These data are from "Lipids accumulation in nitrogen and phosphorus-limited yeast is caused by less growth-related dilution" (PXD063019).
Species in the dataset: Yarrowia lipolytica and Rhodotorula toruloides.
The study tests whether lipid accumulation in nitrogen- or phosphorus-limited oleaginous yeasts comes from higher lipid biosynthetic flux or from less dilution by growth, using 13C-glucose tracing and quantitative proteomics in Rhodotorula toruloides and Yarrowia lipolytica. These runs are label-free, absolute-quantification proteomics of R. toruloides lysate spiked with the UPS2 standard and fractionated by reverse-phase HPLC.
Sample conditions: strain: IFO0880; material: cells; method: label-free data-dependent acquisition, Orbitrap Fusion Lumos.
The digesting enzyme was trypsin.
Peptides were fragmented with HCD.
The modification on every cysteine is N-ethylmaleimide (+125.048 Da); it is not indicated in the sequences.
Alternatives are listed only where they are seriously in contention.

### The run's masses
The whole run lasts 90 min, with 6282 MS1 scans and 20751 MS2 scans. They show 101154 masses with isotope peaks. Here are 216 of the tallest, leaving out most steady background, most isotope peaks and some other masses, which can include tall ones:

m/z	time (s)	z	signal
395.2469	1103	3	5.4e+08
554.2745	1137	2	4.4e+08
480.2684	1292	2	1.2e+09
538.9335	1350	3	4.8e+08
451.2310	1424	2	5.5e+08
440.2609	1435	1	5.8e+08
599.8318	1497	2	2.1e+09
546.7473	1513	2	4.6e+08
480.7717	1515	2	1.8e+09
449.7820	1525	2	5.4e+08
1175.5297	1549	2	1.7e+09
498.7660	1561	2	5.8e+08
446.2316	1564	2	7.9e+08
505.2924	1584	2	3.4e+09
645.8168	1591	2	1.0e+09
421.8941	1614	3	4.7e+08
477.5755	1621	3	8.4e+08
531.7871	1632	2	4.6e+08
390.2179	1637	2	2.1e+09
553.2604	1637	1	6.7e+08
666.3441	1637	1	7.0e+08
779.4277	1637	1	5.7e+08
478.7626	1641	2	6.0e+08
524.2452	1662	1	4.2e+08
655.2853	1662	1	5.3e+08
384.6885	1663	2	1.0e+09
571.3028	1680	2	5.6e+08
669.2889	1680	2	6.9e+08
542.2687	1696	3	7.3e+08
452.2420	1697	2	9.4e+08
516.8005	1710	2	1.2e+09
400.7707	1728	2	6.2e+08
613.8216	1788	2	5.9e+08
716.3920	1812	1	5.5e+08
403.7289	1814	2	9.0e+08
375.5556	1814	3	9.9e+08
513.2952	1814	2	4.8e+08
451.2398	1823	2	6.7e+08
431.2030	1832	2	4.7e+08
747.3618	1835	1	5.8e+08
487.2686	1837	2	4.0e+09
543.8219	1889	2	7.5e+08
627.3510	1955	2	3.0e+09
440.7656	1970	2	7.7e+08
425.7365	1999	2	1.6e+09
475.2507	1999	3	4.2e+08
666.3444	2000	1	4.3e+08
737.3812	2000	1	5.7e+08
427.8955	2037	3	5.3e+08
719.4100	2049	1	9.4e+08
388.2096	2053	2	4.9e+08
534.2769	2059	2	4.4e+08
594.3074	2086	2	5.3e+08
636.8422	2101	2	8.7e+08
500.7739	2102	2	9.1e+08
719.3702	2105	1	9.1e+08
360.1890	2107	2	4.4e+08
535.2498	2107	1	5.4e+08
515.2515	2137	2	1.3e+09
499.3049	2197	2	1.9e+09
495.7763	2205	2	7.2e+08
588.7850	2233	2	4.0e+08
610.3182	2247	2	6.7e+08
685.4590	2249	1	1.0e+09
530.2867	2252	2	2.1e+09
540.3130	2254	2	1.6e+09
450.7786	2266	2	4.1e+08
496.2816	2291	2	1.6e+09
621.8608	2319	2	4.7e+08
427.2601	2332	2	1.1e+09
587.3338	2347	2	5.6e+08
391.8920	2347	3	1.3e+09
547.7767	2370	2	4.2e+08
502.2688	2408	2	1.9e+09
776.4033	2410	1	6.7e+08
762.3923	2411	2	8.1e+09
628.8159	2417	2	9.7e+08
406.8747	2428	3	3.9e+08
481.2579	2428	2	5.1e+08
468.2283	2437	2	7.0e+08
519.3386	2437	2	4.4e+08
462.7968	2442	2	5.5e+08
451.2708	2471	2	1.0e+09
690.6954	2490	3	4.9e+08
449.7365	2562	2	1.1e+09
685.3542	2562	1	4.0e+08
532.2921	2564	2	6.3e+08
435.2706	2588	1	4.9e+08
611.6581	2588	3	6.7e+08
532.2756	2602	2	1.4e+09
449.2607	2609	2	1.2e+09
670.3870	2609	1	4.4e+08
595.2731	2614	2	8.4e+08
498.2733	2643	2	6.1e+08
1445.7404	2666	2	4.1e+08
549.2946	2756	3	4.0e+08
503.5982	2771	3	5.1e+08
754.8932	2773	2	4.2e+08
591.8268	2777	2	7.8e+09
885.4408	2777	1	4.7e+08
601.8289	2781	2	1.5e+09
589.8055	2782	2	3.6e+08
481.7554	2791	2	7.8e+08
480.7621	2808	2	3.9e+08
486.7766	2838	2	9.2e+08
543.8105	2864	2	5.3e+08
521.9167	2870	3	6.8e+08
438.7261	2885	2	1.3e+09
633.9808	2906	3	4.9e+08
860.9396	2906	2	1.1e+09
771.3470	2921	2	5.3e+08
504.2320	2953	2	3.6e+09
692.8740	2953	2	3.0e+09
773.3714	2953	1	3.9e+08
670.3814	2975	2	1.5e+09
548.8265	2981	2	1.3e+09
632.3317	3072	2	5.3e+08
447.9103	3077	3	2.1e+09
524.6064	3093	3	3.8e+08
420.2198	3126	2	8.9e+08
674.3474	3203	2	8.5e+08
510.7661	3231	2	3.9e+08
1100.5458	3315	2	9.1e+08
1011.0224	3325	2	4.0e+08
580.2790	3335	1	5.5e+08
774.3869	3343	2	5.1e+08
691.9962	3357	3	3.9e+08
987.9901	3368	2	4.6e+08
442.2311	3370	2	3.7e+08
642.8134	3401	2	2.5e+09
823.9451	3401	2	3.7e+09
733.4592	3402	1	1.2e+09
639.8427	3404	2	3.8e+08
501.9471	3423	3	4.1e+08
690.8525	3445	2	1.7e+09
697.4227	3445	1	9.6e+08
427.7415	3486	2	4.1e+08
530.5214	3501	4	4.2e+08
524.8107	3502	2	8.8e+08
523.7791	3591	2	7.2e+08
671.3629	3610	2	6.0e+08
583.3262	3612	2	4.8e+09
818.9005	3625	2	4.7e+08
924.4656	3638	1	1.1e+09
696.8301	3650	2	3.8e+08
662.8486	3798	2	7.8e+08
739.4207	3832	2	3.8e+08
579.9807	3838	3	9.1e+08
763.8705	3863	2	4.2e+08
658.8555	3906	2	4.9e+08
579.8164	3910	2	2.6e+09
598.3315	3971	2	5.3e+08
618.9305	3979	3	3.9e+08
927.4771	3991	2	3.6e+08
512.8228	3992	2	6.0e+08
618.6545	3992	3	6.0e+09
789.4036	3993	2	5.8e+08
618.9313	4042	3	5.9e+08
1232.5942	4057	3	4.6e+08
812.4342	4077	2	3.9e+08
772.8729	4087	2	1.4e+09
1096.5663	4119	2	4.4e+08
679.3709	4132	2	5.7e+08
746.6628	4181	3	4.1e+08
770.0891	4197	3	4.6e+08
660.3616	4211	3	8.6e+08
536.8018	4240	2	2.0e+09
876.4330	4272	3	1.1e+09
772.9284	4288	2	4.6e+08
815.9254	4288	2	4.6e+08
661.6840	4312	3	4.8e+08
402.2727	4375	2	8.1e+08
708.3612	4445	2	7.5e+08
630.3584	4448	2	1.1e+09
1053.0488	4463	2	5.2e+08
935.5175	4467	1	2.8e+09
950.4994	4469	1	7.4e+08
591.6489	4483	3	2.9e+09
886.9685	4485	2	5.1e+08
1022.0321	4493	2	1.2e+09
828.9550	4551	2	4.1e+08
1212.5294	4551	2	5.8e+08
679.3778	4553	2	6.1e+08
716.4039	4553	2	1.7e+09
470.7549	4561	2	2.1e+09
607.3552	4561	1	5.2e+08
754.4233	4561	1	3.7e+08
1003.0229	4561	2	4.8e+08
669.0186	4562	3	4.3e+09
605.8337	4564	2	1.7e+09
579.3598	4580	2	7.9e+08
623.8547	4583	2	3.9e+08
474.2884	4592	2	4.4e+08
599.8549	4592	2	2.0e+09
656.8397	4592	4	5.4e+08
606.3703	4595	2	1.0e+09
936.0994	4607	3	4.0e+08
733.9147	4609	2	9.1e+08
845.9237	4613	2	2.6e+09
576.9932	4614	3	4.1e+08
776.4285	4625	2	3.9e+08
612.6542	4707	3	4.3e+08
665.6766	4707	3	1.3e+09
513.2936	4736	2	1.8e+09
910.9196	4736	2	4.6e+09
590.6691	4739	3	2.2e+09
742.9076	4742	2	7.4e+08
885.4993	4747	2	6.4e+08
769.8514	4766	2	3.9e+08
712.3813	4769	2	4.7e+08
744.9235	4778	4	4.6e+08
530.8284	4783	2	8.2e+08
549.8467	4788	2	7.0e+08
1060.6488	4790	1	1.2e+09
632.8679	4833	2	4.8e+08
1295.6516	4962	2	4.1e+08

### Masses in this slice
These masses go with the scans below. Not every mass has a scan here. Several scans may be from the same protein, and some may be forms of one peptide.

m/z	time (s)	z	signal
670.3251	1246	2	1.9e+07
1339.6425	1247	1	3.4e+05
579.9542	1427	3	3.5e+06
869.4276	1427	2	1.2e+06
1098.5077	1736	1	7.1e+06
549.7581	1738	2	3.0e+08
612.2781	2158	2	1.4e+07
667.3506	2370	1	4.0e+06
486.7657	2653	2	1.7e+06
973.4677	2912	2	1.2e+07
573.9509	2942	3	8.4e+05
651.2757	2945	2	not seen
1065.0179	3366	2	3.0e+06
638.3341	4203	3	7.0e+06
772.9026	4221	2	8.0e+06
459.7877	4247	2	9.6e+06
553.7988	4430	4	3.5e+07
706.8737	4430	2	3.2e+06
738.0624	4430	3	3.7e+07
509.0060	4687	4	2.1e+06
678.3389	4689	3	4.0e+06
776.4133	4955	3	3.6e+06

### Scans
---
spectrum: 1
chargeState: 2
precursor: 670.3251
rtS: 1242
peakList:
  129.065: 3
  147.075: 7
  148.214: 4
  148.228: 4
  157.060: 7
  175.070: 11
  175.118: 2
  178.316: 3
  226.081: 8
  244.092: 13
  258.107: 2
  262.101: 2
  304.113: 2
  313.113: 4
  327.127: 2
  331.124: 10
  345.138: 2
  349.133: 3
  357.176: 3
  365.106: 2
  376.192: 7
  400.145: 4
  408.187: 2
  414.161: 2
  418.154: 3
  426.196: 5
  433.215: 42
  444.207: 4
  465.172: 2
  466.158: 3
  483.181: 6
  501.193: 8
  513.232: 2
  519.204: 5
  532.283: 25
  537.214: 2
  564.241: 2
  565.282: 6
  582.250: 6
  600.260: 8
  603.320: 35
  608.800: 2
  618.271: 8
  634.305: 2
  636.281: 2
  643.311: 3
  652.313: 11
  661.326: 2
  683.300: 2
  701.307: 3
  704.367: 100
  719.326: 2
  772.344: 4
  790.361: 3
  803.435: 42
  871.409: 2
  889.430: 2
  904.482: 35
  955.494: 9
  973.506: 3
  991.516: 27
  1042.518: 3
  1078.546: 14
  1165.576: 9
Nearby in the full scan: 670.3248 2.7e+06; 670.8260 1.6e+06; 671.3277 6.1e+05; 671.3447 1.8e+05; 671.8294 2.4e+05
Assigned peaks: y1 175.118 | y4 376.192 | y5 433.215 | y6 532.283 | y7 603.320 | y8 704.367 | y9 803.435 | y10 904.482 | y11 991.516 | y12 1078.546 | y13 1165.576 | b2 175.070 | b3 262.101 | b4 349.133 | b6 537.214 | b7 636.281 | y11-H2O 973.506 | b2-H2O 157.060 | b3-H2O 244.092 | b4-H2O 331.124 | b5-H2O 418.154 | b6-H2O 519.204 | b7-H2O 618.271 | b9-H2O 790.361 | b10-H2O 889.430 | a2 147.075
Match: SSSSSTVTAVGGGSR, 0.99

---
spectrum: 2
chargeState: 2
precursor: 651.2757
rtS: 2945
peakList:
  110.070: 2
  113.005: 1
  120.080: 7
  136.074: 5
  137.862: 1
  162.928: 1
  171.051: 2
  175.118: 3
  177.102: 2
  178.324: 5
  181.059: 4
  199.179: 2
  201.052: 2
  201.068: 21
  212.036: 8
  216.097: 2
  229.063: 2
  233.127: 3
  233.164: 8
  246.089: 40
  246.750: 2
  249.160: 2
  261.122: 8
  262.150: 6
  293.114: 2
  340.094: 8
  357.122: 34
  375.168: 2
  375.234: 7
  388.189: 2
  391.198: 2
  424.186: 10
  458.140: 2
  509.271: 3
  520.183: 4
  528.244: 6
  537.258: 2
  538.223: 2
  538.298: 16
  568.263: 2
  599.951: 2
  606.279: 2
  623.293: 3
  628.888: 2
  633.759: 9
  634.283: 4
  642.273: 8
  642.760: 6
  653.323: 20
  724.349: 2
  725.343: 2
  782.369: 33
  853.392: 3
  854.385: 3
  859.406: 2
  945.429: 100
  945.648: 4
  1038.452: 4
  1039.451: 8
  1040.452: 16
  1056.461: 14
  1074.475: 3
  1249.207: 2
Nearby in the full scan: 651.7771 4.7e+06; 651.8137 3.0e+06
Assigned peaks: y1 175.118 | y2 262.150 | y3 375.234 | y4 538.298 | y5 653.323 | y6 782.369 | y7 945.429 | b2 357.122 | b3 520.183 | y8-NH3 1056.461 | y8-H2O²⁺ 528.244 | b2-NH3 340.094 | a1 201.068 | precursor-H2O²⁺ 642.273 | precursor-NH3²⁺ 642.760 | YE internal 293.114 | imm(Y) 136.074
Match: CQYEDYISR, 0.99

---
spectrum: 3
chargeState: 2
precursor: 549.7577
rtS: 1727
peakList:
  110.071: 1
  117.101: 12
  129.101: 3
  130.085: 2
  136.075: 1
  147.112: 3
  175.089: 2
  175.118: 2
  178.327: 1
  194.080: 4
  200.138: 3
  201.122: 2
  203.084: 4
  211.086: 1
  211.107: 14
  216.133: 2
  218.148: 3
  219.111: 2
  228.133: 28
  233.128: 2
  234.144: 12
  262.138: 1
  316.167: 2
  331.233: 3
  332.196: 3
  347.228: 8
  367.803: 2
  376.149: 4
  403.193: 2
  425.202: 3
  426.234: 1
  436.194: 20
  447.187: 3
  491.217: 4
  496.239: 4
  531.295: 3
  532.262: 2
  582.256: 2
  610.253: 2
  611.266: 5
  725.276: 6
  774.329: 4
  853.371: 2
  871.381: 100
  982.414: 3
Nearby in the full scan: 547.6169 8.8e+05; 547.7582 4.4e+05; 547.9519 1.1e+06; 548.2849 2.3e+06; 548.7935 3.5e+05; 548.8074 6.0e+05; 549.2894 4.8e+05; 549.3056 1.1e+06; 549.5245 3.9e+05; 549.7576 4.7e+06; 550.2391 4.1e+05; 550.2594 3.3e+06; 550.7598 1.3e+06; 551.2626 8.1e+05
Assigned peaks: y1 147.112 | y2 262.138 | y3 425.202 | y4 496.239 | y5 611.266 | y6 774.329 | y7 871.381 | y7²⁺ 436.194 | b2 228.133 | y1-H2O 129.101 | y1-NH3 130.085 | y7-H2O 853.371 | y8-NH3 982.414 | y8-H2O²⁺ 491.217 | b2-NH3 211.107 | a2 200.138 | PYD internal 376.149 | PYDA internal 447.187 | PYDAY internal 610.253 | PYDAYD internal 725.276 | imm(Y) 136.075
Match: VQPYDAYDK, 0.99

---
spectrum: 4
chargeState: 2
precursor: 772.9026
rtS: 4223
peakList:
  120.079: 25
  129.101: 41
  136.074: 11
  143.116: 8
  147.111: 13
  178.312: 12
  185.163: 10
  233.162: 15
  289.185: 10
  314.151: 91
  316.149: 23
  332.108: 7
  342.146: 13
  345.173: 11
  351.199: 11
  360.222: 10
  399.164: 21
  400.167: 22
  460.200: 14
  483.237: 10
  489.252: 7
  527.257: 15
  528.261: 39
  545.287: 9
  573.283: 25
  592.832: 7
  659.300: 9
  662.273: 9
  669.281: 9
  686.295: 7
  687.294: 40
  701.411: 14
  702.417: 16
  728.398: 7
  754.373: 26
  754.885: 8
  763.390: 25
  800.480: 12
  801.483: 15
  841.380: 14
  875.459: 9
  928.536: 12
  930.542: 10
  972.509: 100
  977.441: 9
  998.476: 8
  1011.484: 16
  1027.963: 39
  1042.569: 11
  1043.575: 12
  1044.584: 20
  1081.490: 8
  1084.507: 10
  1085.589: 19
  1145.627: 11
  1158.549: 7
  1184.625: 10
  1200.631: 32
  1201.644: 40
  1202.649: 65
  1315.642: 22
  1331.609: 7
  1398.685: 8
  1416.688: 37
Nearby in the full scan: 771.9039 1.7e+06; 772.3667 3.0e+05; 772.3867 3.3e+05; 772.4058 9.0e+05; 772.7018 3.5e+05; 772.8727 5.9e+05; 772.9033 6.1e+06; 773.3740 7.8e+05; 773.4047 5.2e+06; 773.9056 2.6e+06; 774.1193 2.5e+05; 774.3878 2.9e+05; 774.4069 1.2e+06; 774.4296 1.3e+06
Assigned peaks: y1 147.111 | y3 351.199 | y6 728.398 | y7 875.459 | y8 972.509 | y9 1085.589 | y10 1200.631 | y11 1315.642 | y12 1416.688 | b3 345.173 | b4 460.200 | b5 573.283 | b12 1398.685 | y1-H2O 129.101 | a5 545.287 | TDD internal 332.108 | imm(F) 120.079 | imm(Y) 136.074 | y10+i 1201.644
Match: KTDDIPFYTIGFK, 0.99

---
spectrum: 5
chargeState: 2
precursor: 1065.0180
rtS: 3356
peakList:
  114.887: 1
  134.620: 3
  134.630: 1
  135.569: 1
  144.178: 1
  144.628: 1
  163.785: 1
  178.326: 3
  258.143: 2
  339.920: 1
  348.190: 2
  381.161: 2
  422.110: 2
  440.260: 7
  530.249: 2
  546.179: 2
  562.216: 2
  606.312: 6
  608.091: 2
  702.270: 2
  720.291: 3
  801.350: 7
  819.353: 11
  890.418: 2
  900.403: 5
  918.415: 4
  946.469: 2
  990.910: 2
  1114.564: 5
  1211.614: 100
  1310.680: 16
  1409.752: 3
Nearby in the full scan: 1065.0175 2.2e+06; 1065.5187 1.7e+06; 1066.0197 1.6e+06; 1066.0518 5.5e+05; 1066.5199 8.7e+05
Assigned peaks: y4 440.260 | y10 946.469 | y12 1114.564 | y13 1211.614 | y13²⁺ 606.312 | y14 1310.680 | y15 1409.752 | b3 258.143 | b7 720.291 | b8 819.353 | b9 918.415 | b7-H2O 702.270 | b8-H2O 801.350 | b9-H2O 900.403
Match: GVTMSDEVVPPAAGGSAYPPAR, 0.90

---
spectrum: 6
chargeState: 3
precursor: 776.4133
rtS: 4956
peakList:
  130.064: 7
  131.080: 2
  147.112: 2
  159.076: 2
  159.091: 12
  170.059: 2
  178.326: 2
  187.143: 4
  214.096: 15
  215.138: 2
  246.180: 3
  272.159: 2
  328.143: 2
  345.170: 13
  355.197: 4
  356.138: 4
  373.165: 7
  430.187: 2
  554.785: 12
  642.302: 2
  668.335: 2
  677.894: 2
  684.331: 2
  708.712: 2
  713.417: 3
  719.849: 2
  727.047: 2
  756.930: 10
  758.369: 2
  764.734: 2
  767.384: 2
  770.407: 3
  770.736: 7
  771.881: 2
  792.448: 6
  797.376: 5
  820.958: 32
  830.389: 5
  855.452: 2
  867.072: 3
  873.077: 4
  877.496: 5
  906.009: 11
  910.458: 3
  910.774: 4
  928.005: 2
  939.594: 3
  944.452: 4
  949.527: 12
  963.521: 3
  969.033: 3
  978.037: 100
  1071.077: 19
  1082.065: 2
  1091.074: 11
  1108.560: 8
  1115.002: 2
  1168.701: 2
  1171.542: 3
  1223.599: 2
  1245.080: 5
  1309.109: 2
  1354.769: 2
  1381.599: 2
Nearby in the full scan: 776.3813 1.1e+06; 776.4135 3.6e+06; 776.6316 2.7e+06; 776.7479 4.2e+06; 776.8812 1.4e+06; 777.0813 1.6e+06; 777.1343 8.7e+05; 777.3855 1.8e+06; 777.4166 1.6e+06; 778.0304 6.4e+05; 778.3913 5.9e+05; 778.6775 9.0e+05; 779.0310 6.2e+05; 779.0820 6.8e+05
Assigned peaks: y1 147.112 | y2 246.180 | y8 939.594 | y10 1168.701 | y11 1354.769 | y11²⁺ 677.894 | y12²⁺ 713.417 | y13²⁺ 756.930 | y14²⁺ 792.448 | y15²⁺ 820.958 | y16²⁺ 877.496 | y17²⁺ 906.009 | y18²⁺ 949.527 | y19²⁺ 978.037 | y20²⁺ 1071.077 | b2 373.165 | b3 430.187 | b20²⁺ 1091.074 | y19-H2O²⁺ 969.033 | b8-H2O 797.376 | b20-H2O²⁺ 1082.065 | a2 345.170 | precursor-H2O³⁺ 770.407 | precursor-NH3³⁺ 770.736 | imm(W) 159.091
Match: WWGSGLGASAWTQPVREIVVK, 0.99
Likely interfering peptide: SALTIQFIQSHFVDEYDPTIEDSYRK/4 at m/z 776.38, with b2 159.076 | b3 272.159 | y5 668.335 | y7 910.458 | y9 1108.560

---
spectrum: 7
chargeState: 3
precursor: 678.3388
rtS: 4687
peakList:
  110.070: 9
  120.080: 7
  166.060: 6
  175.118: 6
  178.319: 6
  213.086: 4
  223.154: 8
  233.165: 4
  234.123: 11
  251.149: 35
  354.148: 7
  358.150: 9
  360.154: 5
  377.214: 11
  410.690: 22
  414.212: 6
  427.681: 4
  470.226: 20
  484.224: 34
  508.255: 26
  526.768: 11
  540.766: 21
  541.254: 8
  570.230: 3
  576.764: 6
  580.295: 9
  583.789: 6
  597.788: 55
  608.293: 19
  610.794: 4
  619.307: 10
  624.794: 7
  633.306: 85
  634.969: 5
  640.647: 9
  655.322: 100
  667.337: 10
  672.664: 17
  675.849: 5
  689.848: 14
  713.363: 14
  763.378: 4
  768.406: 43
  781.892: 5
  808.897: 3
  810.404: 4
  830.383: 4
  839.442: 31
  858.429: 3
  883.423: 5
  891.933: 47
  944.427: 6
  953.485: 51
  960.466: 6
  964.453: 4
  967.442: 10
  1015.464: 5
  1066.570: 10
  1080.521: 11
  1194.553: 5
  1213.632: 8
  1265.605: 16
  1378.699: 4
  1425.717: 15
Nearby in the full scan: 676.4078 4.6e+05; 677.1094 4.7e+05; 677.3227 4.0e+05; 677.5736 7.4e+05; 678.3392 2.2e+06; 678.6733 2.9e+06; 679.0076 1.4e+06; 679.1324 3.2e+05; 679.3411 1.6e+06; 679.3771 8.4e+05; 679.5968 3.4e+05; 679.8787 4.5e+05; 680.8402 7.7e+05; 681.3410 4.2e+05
Assigned peaks: y1 175.118 | y3 377.214 | y4 508.255 | y5 655.322 | y6 768.406 | y7 839.442 | y8 953.485 | y9 1066.570 | y10 1213.632 | y12 1425.717 | y12²⁺ 713.363 | y13²⁺ 781.892 | y14²⁺ 810.404 | y15²⁺ 891.933 | y16²⁺ 960.466 | y16³⁺ 640.647 | b2 251.149 | b3 414.212 | b5 608.293 | b7²⁺ 410.690 | b8 967.442 | b8²⁺ 484.224 | b9 1080.521 | b9²⁺ 540.766 | b10²⁺ 597.788 | b11 1265.605 | b11²⁺ 633.306 | b12 1378.699 | b12²⁺ 689.848 | b13²⁺ 763.378 | y15-NH3²⁺ 883.423 | b11-NH3²⁺ 624.794 | a2 223.154 | a5 580.295 | precursor-NH3³⁺ 672.664 | PD internal 213.086 | HYG internal 358.150 | PDF internal 360.154 | imm(H) 110.070 | imm(F) 120.080
Match: LHYGHPDFLNAIFMTTR, 0.99

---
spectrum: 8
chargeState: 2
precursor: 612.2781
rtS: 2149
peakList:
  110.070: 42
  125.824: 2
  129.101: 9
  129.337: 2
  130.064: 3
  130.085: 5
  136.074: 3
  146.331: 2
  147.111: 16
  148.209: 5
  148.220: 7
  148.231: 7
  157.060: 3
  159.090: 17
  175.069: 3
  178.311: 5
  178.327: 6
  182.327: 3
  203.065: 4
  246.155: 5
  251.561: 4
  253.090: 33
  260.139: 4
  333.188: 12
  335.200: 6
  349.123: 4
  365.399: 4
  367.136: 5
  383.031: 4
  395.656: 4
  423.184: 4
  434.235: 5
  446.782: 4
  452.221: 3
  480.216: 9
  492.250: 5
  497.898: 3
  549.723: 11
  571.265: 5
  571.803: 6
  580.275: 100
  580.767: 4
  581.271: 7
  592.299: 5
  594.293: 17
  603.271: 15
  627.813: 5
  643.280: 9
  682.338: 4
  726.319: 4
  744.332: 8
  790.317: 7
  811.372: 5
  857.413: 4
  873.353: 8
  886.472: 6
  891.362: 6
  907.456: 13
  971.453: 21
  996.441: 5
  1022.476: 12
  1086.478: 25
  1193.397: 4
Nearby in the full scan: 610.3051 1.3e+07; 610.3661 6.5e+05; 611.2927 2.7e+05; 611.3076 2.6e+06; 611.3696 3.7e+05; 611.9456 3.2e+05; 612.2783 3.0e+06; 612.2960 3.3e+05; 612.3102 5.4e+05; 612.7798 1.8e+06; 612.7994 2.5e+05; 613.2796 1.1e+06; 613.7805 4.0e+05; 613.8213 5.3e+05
Assigned peaks: y1 147.111 | y2 333.188 | y3 434.235 | y4 581.271 | y5 744.332 | y6 857.413 | y7 971.453 | y8 1086.478 | b2 253.090 | b3 367.136 | b4 480.216 | b5 643.280 | b6 790.317 | b6²⁺ 395.656 | b7 891.362 | y1-H2O 129.101 | y1-NH3 130.085 | y5-H2O 726.319 | y7-CH4SO 907.456 | b3-H2O 349.123 | b7-H2O 873.353 | a4 452.221 | precursor-CH4SO²⁺ 580.275 | precursor-H2O²⁺ 603.271 | imm(H) 110.070 | imm(Y) 136.074 | imm(W) 159.090
Match: HDNLYM[+15.9949]TWK, 0.99

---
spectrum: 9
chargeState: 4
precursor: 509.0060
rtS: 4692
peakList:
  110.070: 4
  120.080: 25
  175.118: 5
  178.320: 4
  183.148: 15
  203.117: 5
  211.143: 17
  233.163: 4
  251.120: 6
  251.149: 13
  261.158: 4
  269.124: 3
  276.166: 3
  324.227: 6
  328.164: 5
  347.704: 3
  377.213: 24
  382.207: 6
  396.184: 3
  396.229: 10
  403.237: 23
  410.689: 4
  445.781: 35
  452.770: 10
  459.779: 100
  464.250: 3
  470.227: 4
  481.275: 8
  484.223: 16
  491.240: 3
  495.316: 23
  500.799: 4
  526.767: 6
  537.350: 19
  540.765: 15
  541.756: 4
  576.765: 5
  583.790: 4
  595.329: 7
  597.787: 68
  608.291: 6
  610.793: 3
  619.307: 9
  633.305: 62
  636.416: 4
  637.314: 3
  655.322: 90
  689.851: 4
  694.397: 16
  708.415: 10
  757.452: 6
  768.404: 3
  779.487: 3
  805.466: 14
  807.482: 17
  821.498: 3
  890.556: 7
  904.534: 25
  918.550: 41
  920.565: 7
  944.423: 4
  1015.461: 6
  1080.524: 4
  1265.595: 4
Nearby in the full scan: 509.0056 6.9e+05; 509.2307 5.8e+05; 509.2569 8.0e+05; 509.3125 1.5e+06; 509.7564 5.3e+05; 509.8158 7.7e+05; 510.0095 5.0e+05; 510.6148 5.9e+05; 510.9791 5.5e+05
The same neutral mass as scan 7, in a different charge state and at about the same time. Shared peaks include that scan's b10²⁺, b11, b11²⁺, b12²⁺, y1, y3, y5 and y6.
Assigned peaks: y1 175.118 | y2 276.166 | y3 377.213 | y5 655.322 | y5²⁺ 328.164 | y6 768.404 | b2 251.149 | b5 608.291 | b7²⁺ 410.689 | b8²⁺ 484.223 | b9 1080.524 | b9²⁺ 540.765 | b10²⁺ 597.787 | b11 1265.595 | b11²⁺ 633.305 | b12²⁺ 689.851 | y5-H2O 637.314 | FL-CO internal 233.163 | FL internal 261.158 | imm(H) 110.070 | imm(F) 120.080
Match: LHYGHPDFLNAIFMTTR, 0.99

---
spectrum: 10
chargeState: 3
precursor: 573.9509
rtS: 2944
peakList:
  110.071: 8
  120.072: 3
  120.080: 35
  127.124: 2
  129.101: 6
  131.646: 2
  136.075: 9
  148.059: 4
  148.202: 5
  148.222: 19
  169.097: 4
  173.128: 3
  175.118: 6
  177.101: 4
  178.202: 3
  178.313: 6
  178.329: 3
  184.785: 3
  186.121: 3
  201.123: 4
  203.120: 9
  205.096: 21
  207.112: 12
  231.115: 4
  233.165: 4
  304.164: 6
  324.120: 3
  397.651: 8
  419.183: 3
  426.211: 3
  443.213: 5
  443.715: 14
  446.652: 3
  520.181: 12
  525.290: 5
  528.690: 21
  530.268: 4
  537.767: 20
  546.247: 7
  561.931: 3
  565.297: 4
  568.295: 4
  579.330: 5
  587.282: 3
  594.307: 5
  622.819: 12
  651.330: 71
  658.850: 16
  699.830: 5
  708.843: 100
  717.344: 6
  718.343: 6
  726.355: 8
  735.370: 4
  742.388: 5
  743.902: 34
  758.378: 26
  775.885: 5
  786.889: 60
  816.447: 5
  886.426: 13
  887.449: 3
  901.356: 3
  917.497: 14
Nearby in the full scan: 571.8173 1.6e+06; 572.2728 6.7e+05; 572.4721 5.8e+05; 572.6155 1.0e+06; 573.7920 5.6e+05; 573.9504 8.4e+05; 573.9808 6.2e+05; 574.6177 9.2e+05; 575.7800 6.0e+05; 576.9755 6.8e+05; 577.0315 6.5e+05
Assigned peaks: y1 175.118 | y10²⁺ 537.767 | y11²⁺ 594.307 | y12²⁺ 622.819 | y13²⁺ 651.330 | y14²⁺ 708.843 | y15²⁺ 758.378 | y16²⁺ 786.889 | b2 205.096 | b3 304.164 | a2 177.101 | imm(F) 120.080
Match: FGVDGGLGGEIESGNRR, 0.65; alternatively FGVDGGLGGELESGNRR, 0.35
Leucine and isoleucine cannot be told apart here.

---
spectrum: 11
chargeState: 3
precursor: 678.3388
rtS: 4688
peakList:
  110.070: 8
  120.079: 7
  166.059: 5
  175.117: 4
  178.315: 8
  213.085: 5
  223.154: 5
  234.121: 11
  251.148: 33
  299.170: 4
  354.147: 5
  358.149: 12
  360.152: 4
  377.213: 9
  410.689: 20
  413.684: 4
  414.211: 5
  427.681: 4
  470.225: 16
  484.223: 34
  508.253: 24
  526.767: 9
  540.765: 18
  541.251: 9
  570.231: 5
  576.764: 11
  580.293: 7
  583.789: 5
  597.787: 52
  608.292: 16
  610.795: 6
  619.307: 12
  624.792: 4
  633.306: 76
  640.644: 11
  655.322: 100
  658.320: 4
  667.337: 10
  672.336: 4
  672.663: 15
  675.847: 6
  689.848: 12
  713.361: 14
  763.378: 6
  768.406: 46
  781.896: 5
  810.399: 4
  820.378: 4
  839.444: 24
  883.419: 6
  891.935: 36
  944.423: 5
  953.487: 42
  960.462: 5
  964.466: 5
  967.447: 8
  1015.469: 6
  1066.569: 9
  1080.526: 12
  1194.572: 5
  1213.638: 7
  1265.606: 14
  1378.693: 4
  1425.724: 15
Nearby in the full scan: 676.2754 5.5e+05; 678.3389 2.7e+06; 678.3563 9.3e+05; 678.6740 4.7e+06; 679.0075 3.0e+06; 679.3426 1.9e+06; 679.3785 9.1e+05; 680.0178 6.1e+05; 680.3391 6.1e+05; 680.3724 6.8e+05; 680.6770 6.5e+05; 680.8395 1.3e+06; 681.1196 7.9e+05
The same precursor as scan 7 and at about the same time. The peaks in common include that scan's y10, y12, y12²⁺, y13²⁺, y14²⁺, y15²⁺, y16²⁺ and y16³⁺.
Assigned peaks: y1 175.117 | y3 377.213 | y4 508.253 | y5 655.322 | y6 768.406 | y7 839.444 | y8 953.487 | y9 1066.569 | y10 1213.638 | y12 1425.724 | y12²⁺ 713.361 | y13²⁺ 781.896 | y14²⁺ 810.399 | y15²⁺ 891.935 | y16²⁺ 960.462 | y16³⁺ 640.644 | b2 251.148 | b3 414.211 | b5 608.292 | b7 820.378 | b7²⁺ 410.689 | b8 967.447 | b8²⁺ 484.223 | b9 1080.526 | b9²⁺ 540.765 | b10 1194.572 | b10²⁺ 597.787 | b11 1265.606 | b11²⁺ 633.306 | b12 1378.693 | b12²⁺ 689.848 | b13²⁺ 763.378 | y15-NH3²⁺ 883.419 | b11-NH3²⁺ 624.792 | a2 223.154 | precursor-H2O³⁺ 672.336 | precursor-NH3³⁺ 672.663 | PD internal 213.085 | LNA internal 299.170 | HYG internal 358.149 | PDF internal 360.152 | PDFLNA internal 658.320 | imm(H) 110.070 | imm(F) 120.079
Match: LHYGHPDFLNAIFMTTR, 0.99

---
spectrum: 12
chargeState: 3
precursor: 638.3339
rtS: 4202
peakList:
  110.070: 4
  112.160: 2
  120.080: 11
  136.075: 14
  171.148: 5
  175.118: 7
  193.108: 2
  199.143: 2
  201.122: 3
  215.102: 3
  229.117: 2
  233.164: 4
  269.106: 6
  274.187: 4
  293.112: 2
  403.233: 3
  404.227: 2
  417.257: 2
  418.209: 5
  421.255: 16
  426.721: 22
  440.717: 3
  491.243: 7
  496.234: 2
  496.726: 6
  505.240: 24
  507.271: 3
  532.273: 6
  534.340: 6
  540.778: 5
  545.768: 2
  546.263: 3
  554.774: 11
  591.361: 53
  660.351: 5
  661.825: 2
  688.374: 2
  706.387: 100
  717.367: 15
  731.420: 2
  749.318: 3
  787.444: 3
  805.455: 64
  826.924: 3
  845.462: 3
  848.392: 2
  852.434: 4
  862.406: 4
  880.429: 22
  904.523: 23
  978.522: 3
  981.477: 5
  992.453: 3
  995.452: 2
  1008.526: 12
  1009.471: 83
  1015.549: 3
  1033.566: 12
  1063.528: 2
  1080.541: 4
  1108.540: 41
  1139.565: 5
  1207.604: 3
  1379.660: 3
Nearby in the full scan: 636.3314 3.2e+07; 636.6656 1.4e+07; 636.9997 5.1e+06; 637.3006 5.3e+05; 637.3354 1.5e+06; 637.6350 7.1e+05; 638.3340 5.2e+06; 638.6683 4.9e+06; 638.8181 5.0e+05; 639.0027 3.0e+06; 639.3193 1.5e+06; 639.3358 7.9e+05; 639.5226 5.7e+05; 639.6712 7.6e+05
Assigned peaks: y1 175.118 | y2 274.187 | y3 421.255 | y4 534.340 | y5 591.361 | y6 706.387 | y7 805.455 | y7²⁺ 403.233 | y8 904.523 | y9 1033.566 | y14²⁺ 826.924 | b3 417.257 | b5 660.351 | b6 717.367 | b7 880.429 | b7²⁺ 440.717 | b8 1009.471 | b8²⁺ 505.240 | b9 1108.540 | b9²⁺ 554.774 | b10 1207.604 | b11²⁺ 661.825 | b12 1379.660 | y3-NH3 404.227 | y6-H2O 688.374 | y7-H2O 787.444 | y9-H2O 1015.549 | b8-NH3 992.453 | b8-H2O²⁺ 496.234 | b8-NH3²⁺ 496.726 | b9-H2O²⁺ 545.768 | b9-NH3²⁺ 546.263 | a2 233.164 | a7 852.434 | a8 981.477 | a9 1080.541 | VV-CO internal 171.148 | VV internal 199.143 | EV-CO internal 201.122 | VD internal 215.102 | EV internal 229.117 | YE internal 293.112 | imm(F) 120.080 | imm(Y) 136.075
Match: FIRDQGYEVVDGIFVR, 0.99

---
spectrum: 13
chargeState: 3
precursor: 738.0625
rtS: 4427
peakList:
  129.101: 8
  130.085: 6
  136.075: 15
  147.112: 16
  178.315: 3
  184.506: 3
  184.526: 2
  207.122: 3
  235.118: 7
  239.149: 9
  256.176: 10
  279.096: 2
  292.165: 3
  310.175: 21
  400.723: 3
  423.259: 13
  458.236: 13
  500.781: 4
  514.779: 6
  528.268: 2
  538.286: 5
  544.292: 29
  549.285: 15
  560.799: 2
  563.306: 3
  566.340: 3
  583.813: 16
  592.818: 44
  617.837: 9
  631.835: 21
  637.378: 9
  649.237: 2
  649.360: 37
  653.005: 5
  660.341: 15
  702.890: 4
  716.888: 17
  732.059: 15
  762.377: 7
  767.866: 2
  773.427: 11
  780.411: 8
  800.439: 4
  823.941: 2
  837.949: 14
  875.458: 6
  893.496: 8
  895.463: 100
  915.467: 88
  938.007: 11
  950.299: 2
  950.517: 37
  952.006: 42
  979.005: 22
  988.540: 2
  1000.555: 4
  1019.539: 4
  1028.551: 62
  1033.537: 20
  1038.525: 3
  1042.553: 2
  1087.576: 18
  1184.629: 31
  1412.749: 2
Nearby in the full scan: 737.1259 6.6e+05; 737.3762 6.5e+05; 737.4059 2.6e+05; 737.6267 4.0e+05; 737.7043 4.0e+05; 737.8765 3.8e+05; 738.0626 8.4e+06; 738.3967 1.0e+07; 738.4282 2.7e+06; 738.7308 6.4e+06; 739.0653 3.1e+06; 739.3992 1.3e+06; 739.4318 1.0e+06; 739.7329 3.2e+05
Assigned peaks: y1 147.112 | y2 310.175 | y3 423.259 | y4 538.286 | y6 780.411 | y7 893.496 | y8 950.517 | y9 1087.576 | y9²⁺ 544.292 | y10 1184.629 | y10²⁺ 592.818 | y11²⁺ 649.360 | y12 1412.749 | y18²⁺ 979.005 | y18³⁺ 653.005 | b2 256.176 | b6 566.340 | b7 637.378 | b8 800.439 | b8²⁺ 400.723 | b9 915.467 | b9²⁺ 458.236 | b10 1028.551 | b10²⁺ 514.779 | b11²⁺ 563.306 | b12²⁺ 631.835 | b13²⁺ 660.341 | b14²⁺ 716.888 | b15²⁺ 773.427 | b16²⁺ 837.949 | b17²⁺ 895.463 | b18²⁺ 952.006 | b19²⁺ 1033.537 | y1-H2O 129.101 | y1-NH3 130.085 | y2-H2O 292.165 | y10-H2O²⁺ 583.813 | b2-NH3 239.149 | a10 1000.555 | precursor-H2O³⁺ 732.059 | PH-CO internal 207.122 | PH internal 235.118 | YD internal 279.096 | imm(Y) 136.075
Match: VRPGGVAYDLPHGLLEDIYK, 0.99

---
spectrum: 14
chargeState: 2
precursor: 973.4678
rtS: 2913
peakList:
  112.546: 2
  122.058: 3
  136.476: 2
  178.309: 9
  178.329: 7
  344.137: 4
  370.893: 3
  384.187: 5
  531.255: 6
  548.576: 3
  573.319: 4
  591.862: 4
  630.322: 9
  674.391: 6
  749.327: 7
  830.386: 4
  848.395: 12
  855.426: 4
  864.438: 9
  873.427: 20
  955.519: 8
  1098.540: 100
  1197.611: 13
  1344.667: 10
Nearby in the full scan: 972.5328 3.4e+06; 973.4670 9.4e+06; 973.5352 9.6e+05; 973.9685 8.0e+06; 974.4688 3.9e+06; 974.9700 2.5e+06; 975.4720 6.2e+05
Assigned peaks: y8 873.427 | y10 1098.540 | y11 1197.611 | y12 1344.667 | y16²⁺ 864.438 | b7 749.327 | b8 848.395 | y8-H2O 855.426 | b8-H2O 830.386 | PTGQ internal 384.187 | PTGQF internal 531.255 | PTGQFV internal 630.322
Match: MSPTGQFVPQPATQEEAK, 0.90

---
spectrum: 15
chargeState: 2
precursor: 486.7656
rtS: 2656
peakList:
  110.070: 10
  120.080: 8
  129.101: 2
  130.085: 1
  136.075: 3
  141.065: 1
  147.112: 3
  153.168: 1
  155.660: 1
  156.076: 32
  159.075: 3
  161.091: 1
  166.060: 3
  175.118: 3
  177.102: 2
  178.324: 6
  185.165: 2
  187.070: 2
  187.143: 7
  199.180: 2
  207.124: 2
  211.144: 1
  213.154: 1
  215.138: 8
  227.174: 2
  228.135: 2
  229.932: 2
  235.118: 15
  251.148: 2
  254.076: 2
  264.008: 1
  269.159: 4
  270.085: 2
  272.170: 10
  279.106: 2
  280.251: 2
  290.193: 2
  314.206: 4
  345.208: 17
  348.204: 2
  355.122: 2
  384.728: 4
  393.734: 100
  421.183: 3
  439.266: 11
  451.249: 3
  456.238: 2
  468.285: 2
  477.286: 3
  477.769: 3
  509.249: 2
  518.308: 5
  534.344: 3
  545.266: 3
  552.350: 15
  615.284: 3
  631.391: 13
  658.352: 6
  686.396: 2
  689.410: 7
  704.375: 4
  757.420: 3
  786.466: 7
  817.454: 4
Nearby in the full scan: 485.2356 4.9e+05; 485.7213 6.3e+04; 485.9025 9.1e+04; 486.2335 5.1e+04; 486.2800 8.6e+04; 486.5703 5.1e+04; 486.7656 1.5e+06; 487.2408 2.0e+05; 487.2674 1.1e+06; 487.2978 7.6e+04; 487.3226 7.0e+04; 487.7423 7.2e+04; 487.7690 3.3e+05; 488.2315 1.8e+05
Assigned peaks: y1 156.076 | y2 269.159 | y4 439.266 | y5 552.350 | y6 689.410 | y6²⁺ 345.208 | y7 786.466 | y7²⁺ 393.734 | y8²⁺ 451.249 | b2 187.070 | b4 421.183 | b7 704.375 | b8 817.454 | y2-H2O 251.148 | a2 159.075 | precursor-H2O²⁺ 477.769 | LL-CO internal 199.180 | PH-CO internal 207.124 | LL internal 227.174 | PH internal 235.118 | PHI internal 348.204 | PHIGL internal 518.308 | PHIGLL internal 631.391 | imm(H) 110.070
Match: ADPHIGLLH, 0.99

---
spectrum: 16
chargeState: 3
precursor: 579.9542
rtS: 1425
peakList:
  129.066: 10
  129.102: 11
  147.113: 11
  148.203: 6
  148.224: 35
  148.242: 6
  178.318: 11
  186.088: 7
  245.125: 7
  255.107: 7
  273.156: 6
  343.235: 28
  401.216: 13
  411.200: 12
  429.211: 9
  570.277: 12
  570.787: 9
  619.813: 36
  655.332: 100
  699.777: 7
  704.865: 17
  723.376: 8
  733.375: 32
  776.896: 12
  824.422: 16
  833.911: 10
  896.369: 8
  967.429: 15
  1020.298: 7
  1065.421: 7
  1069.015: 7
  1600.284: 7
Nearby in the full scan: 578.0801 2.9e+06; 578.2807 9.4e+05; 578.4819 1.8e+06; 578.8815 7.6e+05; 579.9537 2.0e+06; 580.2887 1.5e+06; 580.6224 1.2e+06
Assigned peaks: y1 147.113 | y3 343.235 | y6 723.376 | y7 824.422 | y12²⁺ 619.813 | y13²⁺ 655.332 | y14²⁺ 704.865 | y15²⁺ 733.375 | y16²⁺ 776.896 | y18²⁺ 833.911 | b2 129.066 | b3 186.088 | b6 429.211 | y1-H2O 129.102 | b4-H2O 255.107 | b6-H2O 411.200 | a6 401.216
Match: AGGSGVAGGSNVTHQDPVK, 0.99

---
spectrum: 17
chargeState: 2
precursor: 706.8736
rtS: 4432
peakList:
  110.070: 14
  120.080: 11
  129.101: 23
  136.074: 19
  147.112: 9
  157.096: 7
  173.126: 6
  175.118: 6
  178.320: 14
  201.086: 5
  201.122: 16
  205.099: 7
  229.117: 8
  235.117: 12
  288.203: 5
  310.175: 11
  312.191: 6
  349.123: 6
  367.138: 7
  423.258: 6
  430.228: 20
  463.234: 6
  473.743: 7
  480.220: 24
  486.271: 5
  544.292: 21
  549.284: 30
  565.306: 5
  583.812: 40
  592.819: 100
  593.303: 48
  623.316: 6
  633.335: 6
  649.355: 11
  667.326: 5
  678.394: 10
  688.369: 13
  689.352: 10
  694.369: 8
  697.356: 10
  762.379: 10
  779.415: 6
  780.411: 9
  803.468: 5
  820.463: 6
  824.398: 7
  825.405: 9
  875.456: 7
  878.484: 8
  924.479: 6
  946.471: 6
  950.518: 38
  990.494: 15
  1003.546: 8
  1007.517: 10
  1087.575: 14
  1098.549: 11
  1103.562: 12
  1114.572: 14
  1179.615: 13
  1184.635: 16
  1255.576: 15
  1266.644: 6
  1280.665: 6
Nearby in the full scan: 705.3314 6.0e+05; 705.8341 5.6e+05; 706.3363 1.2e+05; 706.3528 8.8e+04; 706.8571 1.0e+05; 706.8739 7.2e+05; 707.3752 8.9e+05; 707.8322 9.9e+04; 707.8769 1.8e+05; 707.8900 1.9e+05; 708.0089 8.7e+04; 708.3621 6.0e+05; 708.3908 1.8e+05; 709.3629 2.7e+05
Compared with scan 13, this peptide measures about 799.43 Da lighter. The two peak together, so the shorter may have broken off the longer in the ion source. Shared peaks include scan 13's y3, y6, y8, y9, y9²⁺, y10, y10²⁺ and y11²⁺. Moved by the same mass: that scan's b10 to 229.117 (b2 here).
Assigned peaks: y1 147.112 | y2 310.175 | y3 423.258 | y5 667.326 | y6 780.411 | y8 950.518 | y9 1087.575 | y9²⁺ 544.292 | y10 1184.635 | y10²⁺ 592.819 | y11²⁺ 649.355 | b2 229.117 | b4 463.234 | b6 633.335 | b8 875.456 | b9 990.494 | b10 1103.562 | b11 1266.644 | y1-H2O 129.101 | y10-H2O²⁺ 583.812 | y11-NH3 1280.665 | a2 201.122 | PH internal 235.117 | imm(H) 110.070 | imm(Y) 136.074
Match: DLPHGLLEDIYK, 0.99

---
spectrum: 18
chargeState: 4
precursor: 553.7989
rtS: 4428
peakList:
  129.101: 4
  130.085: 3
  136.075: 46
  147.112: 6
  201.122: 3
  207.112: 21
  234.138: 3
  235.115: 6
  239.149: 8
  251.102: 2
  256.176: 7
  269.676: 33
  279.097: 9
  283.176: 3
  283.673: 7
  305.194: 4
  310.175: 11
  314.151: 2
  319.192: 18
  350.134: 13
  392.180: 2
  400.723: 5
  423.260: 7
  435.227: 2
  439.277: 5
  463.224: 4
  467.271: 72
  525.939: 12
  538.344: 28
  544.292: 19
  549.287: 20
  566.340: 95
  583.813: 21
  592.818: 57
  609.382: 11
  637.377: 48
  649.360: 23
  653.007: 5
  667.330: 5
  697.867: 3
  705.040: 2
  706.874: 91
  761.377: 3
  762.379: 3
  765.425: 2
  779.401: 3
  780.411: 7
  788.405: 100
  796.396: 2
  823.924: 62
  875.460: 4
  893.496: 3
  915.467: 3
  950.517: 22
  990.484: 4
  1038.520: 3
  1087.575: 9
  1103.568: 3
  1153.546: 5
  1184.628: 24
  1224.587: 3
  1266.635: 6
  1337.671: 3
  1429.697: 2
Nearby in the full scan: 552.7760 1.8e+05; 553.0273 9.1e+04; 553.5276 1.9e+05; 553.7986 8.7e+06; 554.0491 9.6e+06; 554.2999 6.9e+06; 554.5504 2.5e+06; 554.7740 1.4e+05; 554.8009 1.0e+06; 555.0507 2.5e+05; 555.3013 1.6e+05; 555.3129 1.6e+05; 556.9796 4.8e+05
The same neutral mass as scan 13, in a different charge state and at about the same time. Recurring here: that scan's y7, y8, y9, y9²⁺, y10, y10²⁺, y11²⁺ and y18³⁺.
Assigned peaks: y1 147.112 | y2 310.175 | y3 423.260 | y5 667.330 | y6 780.411 | y7 893.496 | y8 950.517 | y9 1087.575 | y9²⁺ 544.292 | y10 1184.628 | y10²⁺ 592.818 | y11²⁺ 649.360 | y12²⁺ 706.874 | y13²⁺ 788.405 | y13³⁺ 525.939 | y14²⁺ 823.924 | y18³⁺ 653.007 | y19³⁺ 705.040 | b2 256.176 | b5 467.271 | b5²⁺ 234.138 | b6 566.340 | b6²⁺ 283.673 | b7 637.377 | b7²⁺ 319.192 | b8²⁺ 400.723 | b9 915.467 | y1-H2O 129.101 | y1-NH3 130.085 | y10-H2O²⁺ 583.813 | y12-H2O²⁺ 697.867 | y13-H2O²⁺ 779.401 | b2-NH3 239.149 | a5 439.277 | a6 538.344 | a7 609.382 | YD-CO internal 251.102 | YD internal 279.097 | AYD internal 350.134 | YDL internal 392.180 | imm(Y) 136.075
Match: VRPGGVAYDLPHGLLEDIYK, 0.99

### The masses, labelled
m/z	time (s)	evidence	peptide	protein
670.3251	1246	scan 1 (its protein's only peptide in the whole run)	SSSSSTVTAVGGGSR	Uncharacterized protein (A0A0K3CJ81) (rests on one peptide)
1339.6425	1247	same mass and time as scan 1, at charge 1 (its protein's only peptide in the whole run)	SSSSSTVTAVGGGSR	Uncharacterized protein (A0A0K3CJ81) (rests on one peptide)
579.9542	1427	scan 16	AGGSGVAGGSNVTHQDPVK	BY PROTMAP: gi|472586906|gb|EMS24405.1| survival factor 1 [Rhodosporidium toruloides NP11] gi|647394915|emb|CDR36150.1| RHTO0S01e15368g1_1 [Rhodosporidium toruloides] (A0A0K3C8N7)
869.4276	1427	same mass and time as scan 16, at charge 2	AGGSGVAGGSNVTHQDPVK	BY PROTMAP: gi|472586906|gb|EMS24405.1| survival factor 1 [Rhodosporidium toruloides NP11] gi|647394915|emb|CDR36150.1| RHTO0S01e15368g1_1 [Rhodosporidium toruloides] (A0A0K3C8N7)
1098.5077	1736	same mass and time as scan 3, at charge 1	VQPYDAYDK	BY PROTMAP: gi|472588267|gb|EMS25739.1| NADH dehydrogenase (Ubiquinone) Fe-S protein 2 [Rhodosporidium toruloides NP11] gi|647396053|emb|CDR38075.1| RHTO0S03e03004g1_1 [Rhodosporidium toruloides] (A0A0K3CIH4)
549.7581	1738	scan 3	VQPYDAYDK	BY PROTMAP: gi|472588267|gb|EMS25739.1| NADH dehydrogenase (Ubiquinone) Fe-S protein 2 [Rhodosporidium toruloides NP11] gi|647396053|emb|CDR38075.1| RHTO0S03e03004g1_1 [Rhodosporidium toruloides] (A0A0K3CIH4)
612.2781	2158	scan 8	HDNLYM[+15.9949]TWK	NADH dehydrogenase [ubiquinone] 1 beta subcomplex subunit 7 (A0A0K3CDA9)
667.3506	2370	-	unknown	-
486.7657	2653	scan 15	ADPHIGLLH	BY PROTMAP: gi|472588267|gb|EMS25739.1| NADH dehydrogenase (Ubiquinone) Fe-S protein 2 [Rhodosporidium toruloides NP11] gi|647396053|emb|CDR38075.1| RHTO0S03e03004g1_1 [Rhodosporidium toruloides] (A0A0K3CIH4)
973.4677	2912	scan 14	MSPTGQFVPQPATQEEAK	NADH dehydrogenase [ubiquinone] 1 beta subcomplex subunit 7 (A0A0K3CDA9)
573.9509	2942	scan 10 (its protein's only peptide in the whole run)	FGVDGGLGGEIESGNRR (I or L uncertain)	Uncharacterized protein (A0A0K3CBF9) (rests on one peptide)
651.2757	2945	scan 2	CQYEDYISR	NADH dehydrogenase [ubiquinone] 1 beta subcomplex subunit 7 (A0A0K3CDA9)
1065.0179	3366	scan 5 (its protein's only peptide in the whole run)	GVTMSDEVVPPAAGGSAYPPAR	Sodium/calcium exchanger protein-domain containing protein (A0A2T0AHQ4) (rests on one peptide)
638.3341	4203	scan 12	FIRDQGYEVVDGIFVR	1,3-beta-glucan synthase (A0A2T0A5D3)
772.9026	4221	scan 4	KTDDIPFYTIGFK	1,3-beta-glucan synthase (A0A2T0A5D3)
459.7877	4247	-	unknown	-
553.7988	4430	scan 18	VRPGGVAYDLPHGLLEDIYK	BY PROTMAP: gi|472588267|gb|EMS25739.1| NADH dehydrogenase (Ubiquinone) Fe-S protein 2 [Rhodosporidium toruloides NP11] gi|647396053|emb|CDR38075.1| RHTO0S03e03004g1_1 [Rhodosporidium toruloides] (A0A0K3CIH4)
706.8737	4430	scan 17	DLPHGLLEDIYK	BY PROTMAP: gi|472588267|gb|EMS25739.1| NADH dehydrogenase (Ubiquinone) Fe-S protein 2 [Rhodosporidium toruloides NP11] gi|647396053|emb|CDR38075.1| RHTO0S03e03004g1_1 [Rhodosporidium toruloides] (A0A0K3CIH4)
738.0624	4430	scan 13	VRPGGVAYDLPHGLLEDIYK	BY PROTMAP: gi|472588267|gb|EMS25739.1| NADH dehydrogenase (Ubiquinone) Fe-S protein 2 [Rhodosporidium toruloides NP11] gi|647396053|emb|CDR38075.1| RHTO0S03e03004g1_1 [Rhodosporidium toruloides] (A0A0K3CIH4)
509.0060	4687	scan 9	LHYGHPDFLNAIFMTTR	1,3-beta-glucan synthase (A0A2T0A5D3)
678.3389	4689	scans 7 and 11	LHYGHPDFLNAIFMTTR	1,3-beta-glucan synthase (A0A2T0A5D3)
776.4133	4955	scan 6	WWGSGLGASAWTQPVREIVVK	1,3-beta-glucan synthase (A0A2T0A5D3)

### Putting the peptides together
- Scans 2, 8 and 14: 3 peptides of NADH dehydrogenase [ubiquinone] 1 beta subcomplex subunit 7 (FGENESH: predicted gene_5.289, A0A0K3CDA9). These scans cover residues 1-18, 42-50 and 61-69 of its 83 residues.
- Scans 3, 13, 15, 17 and 18: 4 peptides of BY PROTMAP: gi|472588267|gb|EMS25739.1| NADH dehydrogenase (Ubiquinone) Fe-S protein 2 [Rhodosporidium toruloides NP11] gi|647396053|emb|CDR38075.1| RHTO0S03e03004g1_1 [Rhodosporidium toruloides] (FGENESH: predicted gene_8.153, A0A0K3CIH4). These scans cover residues 119-127, 237-256 and 315-323 of its 473 residues.
- Scans 4, 6, 7, 9, 11 and 12: 4 peptides of 1,3-beta-glucan synthase (AAT19DRAFT_15984, A0A2T0A5D3). These scans cover residues 321-336, 858-870, 1130-1146 and 1642-1662 of its 1763 residues.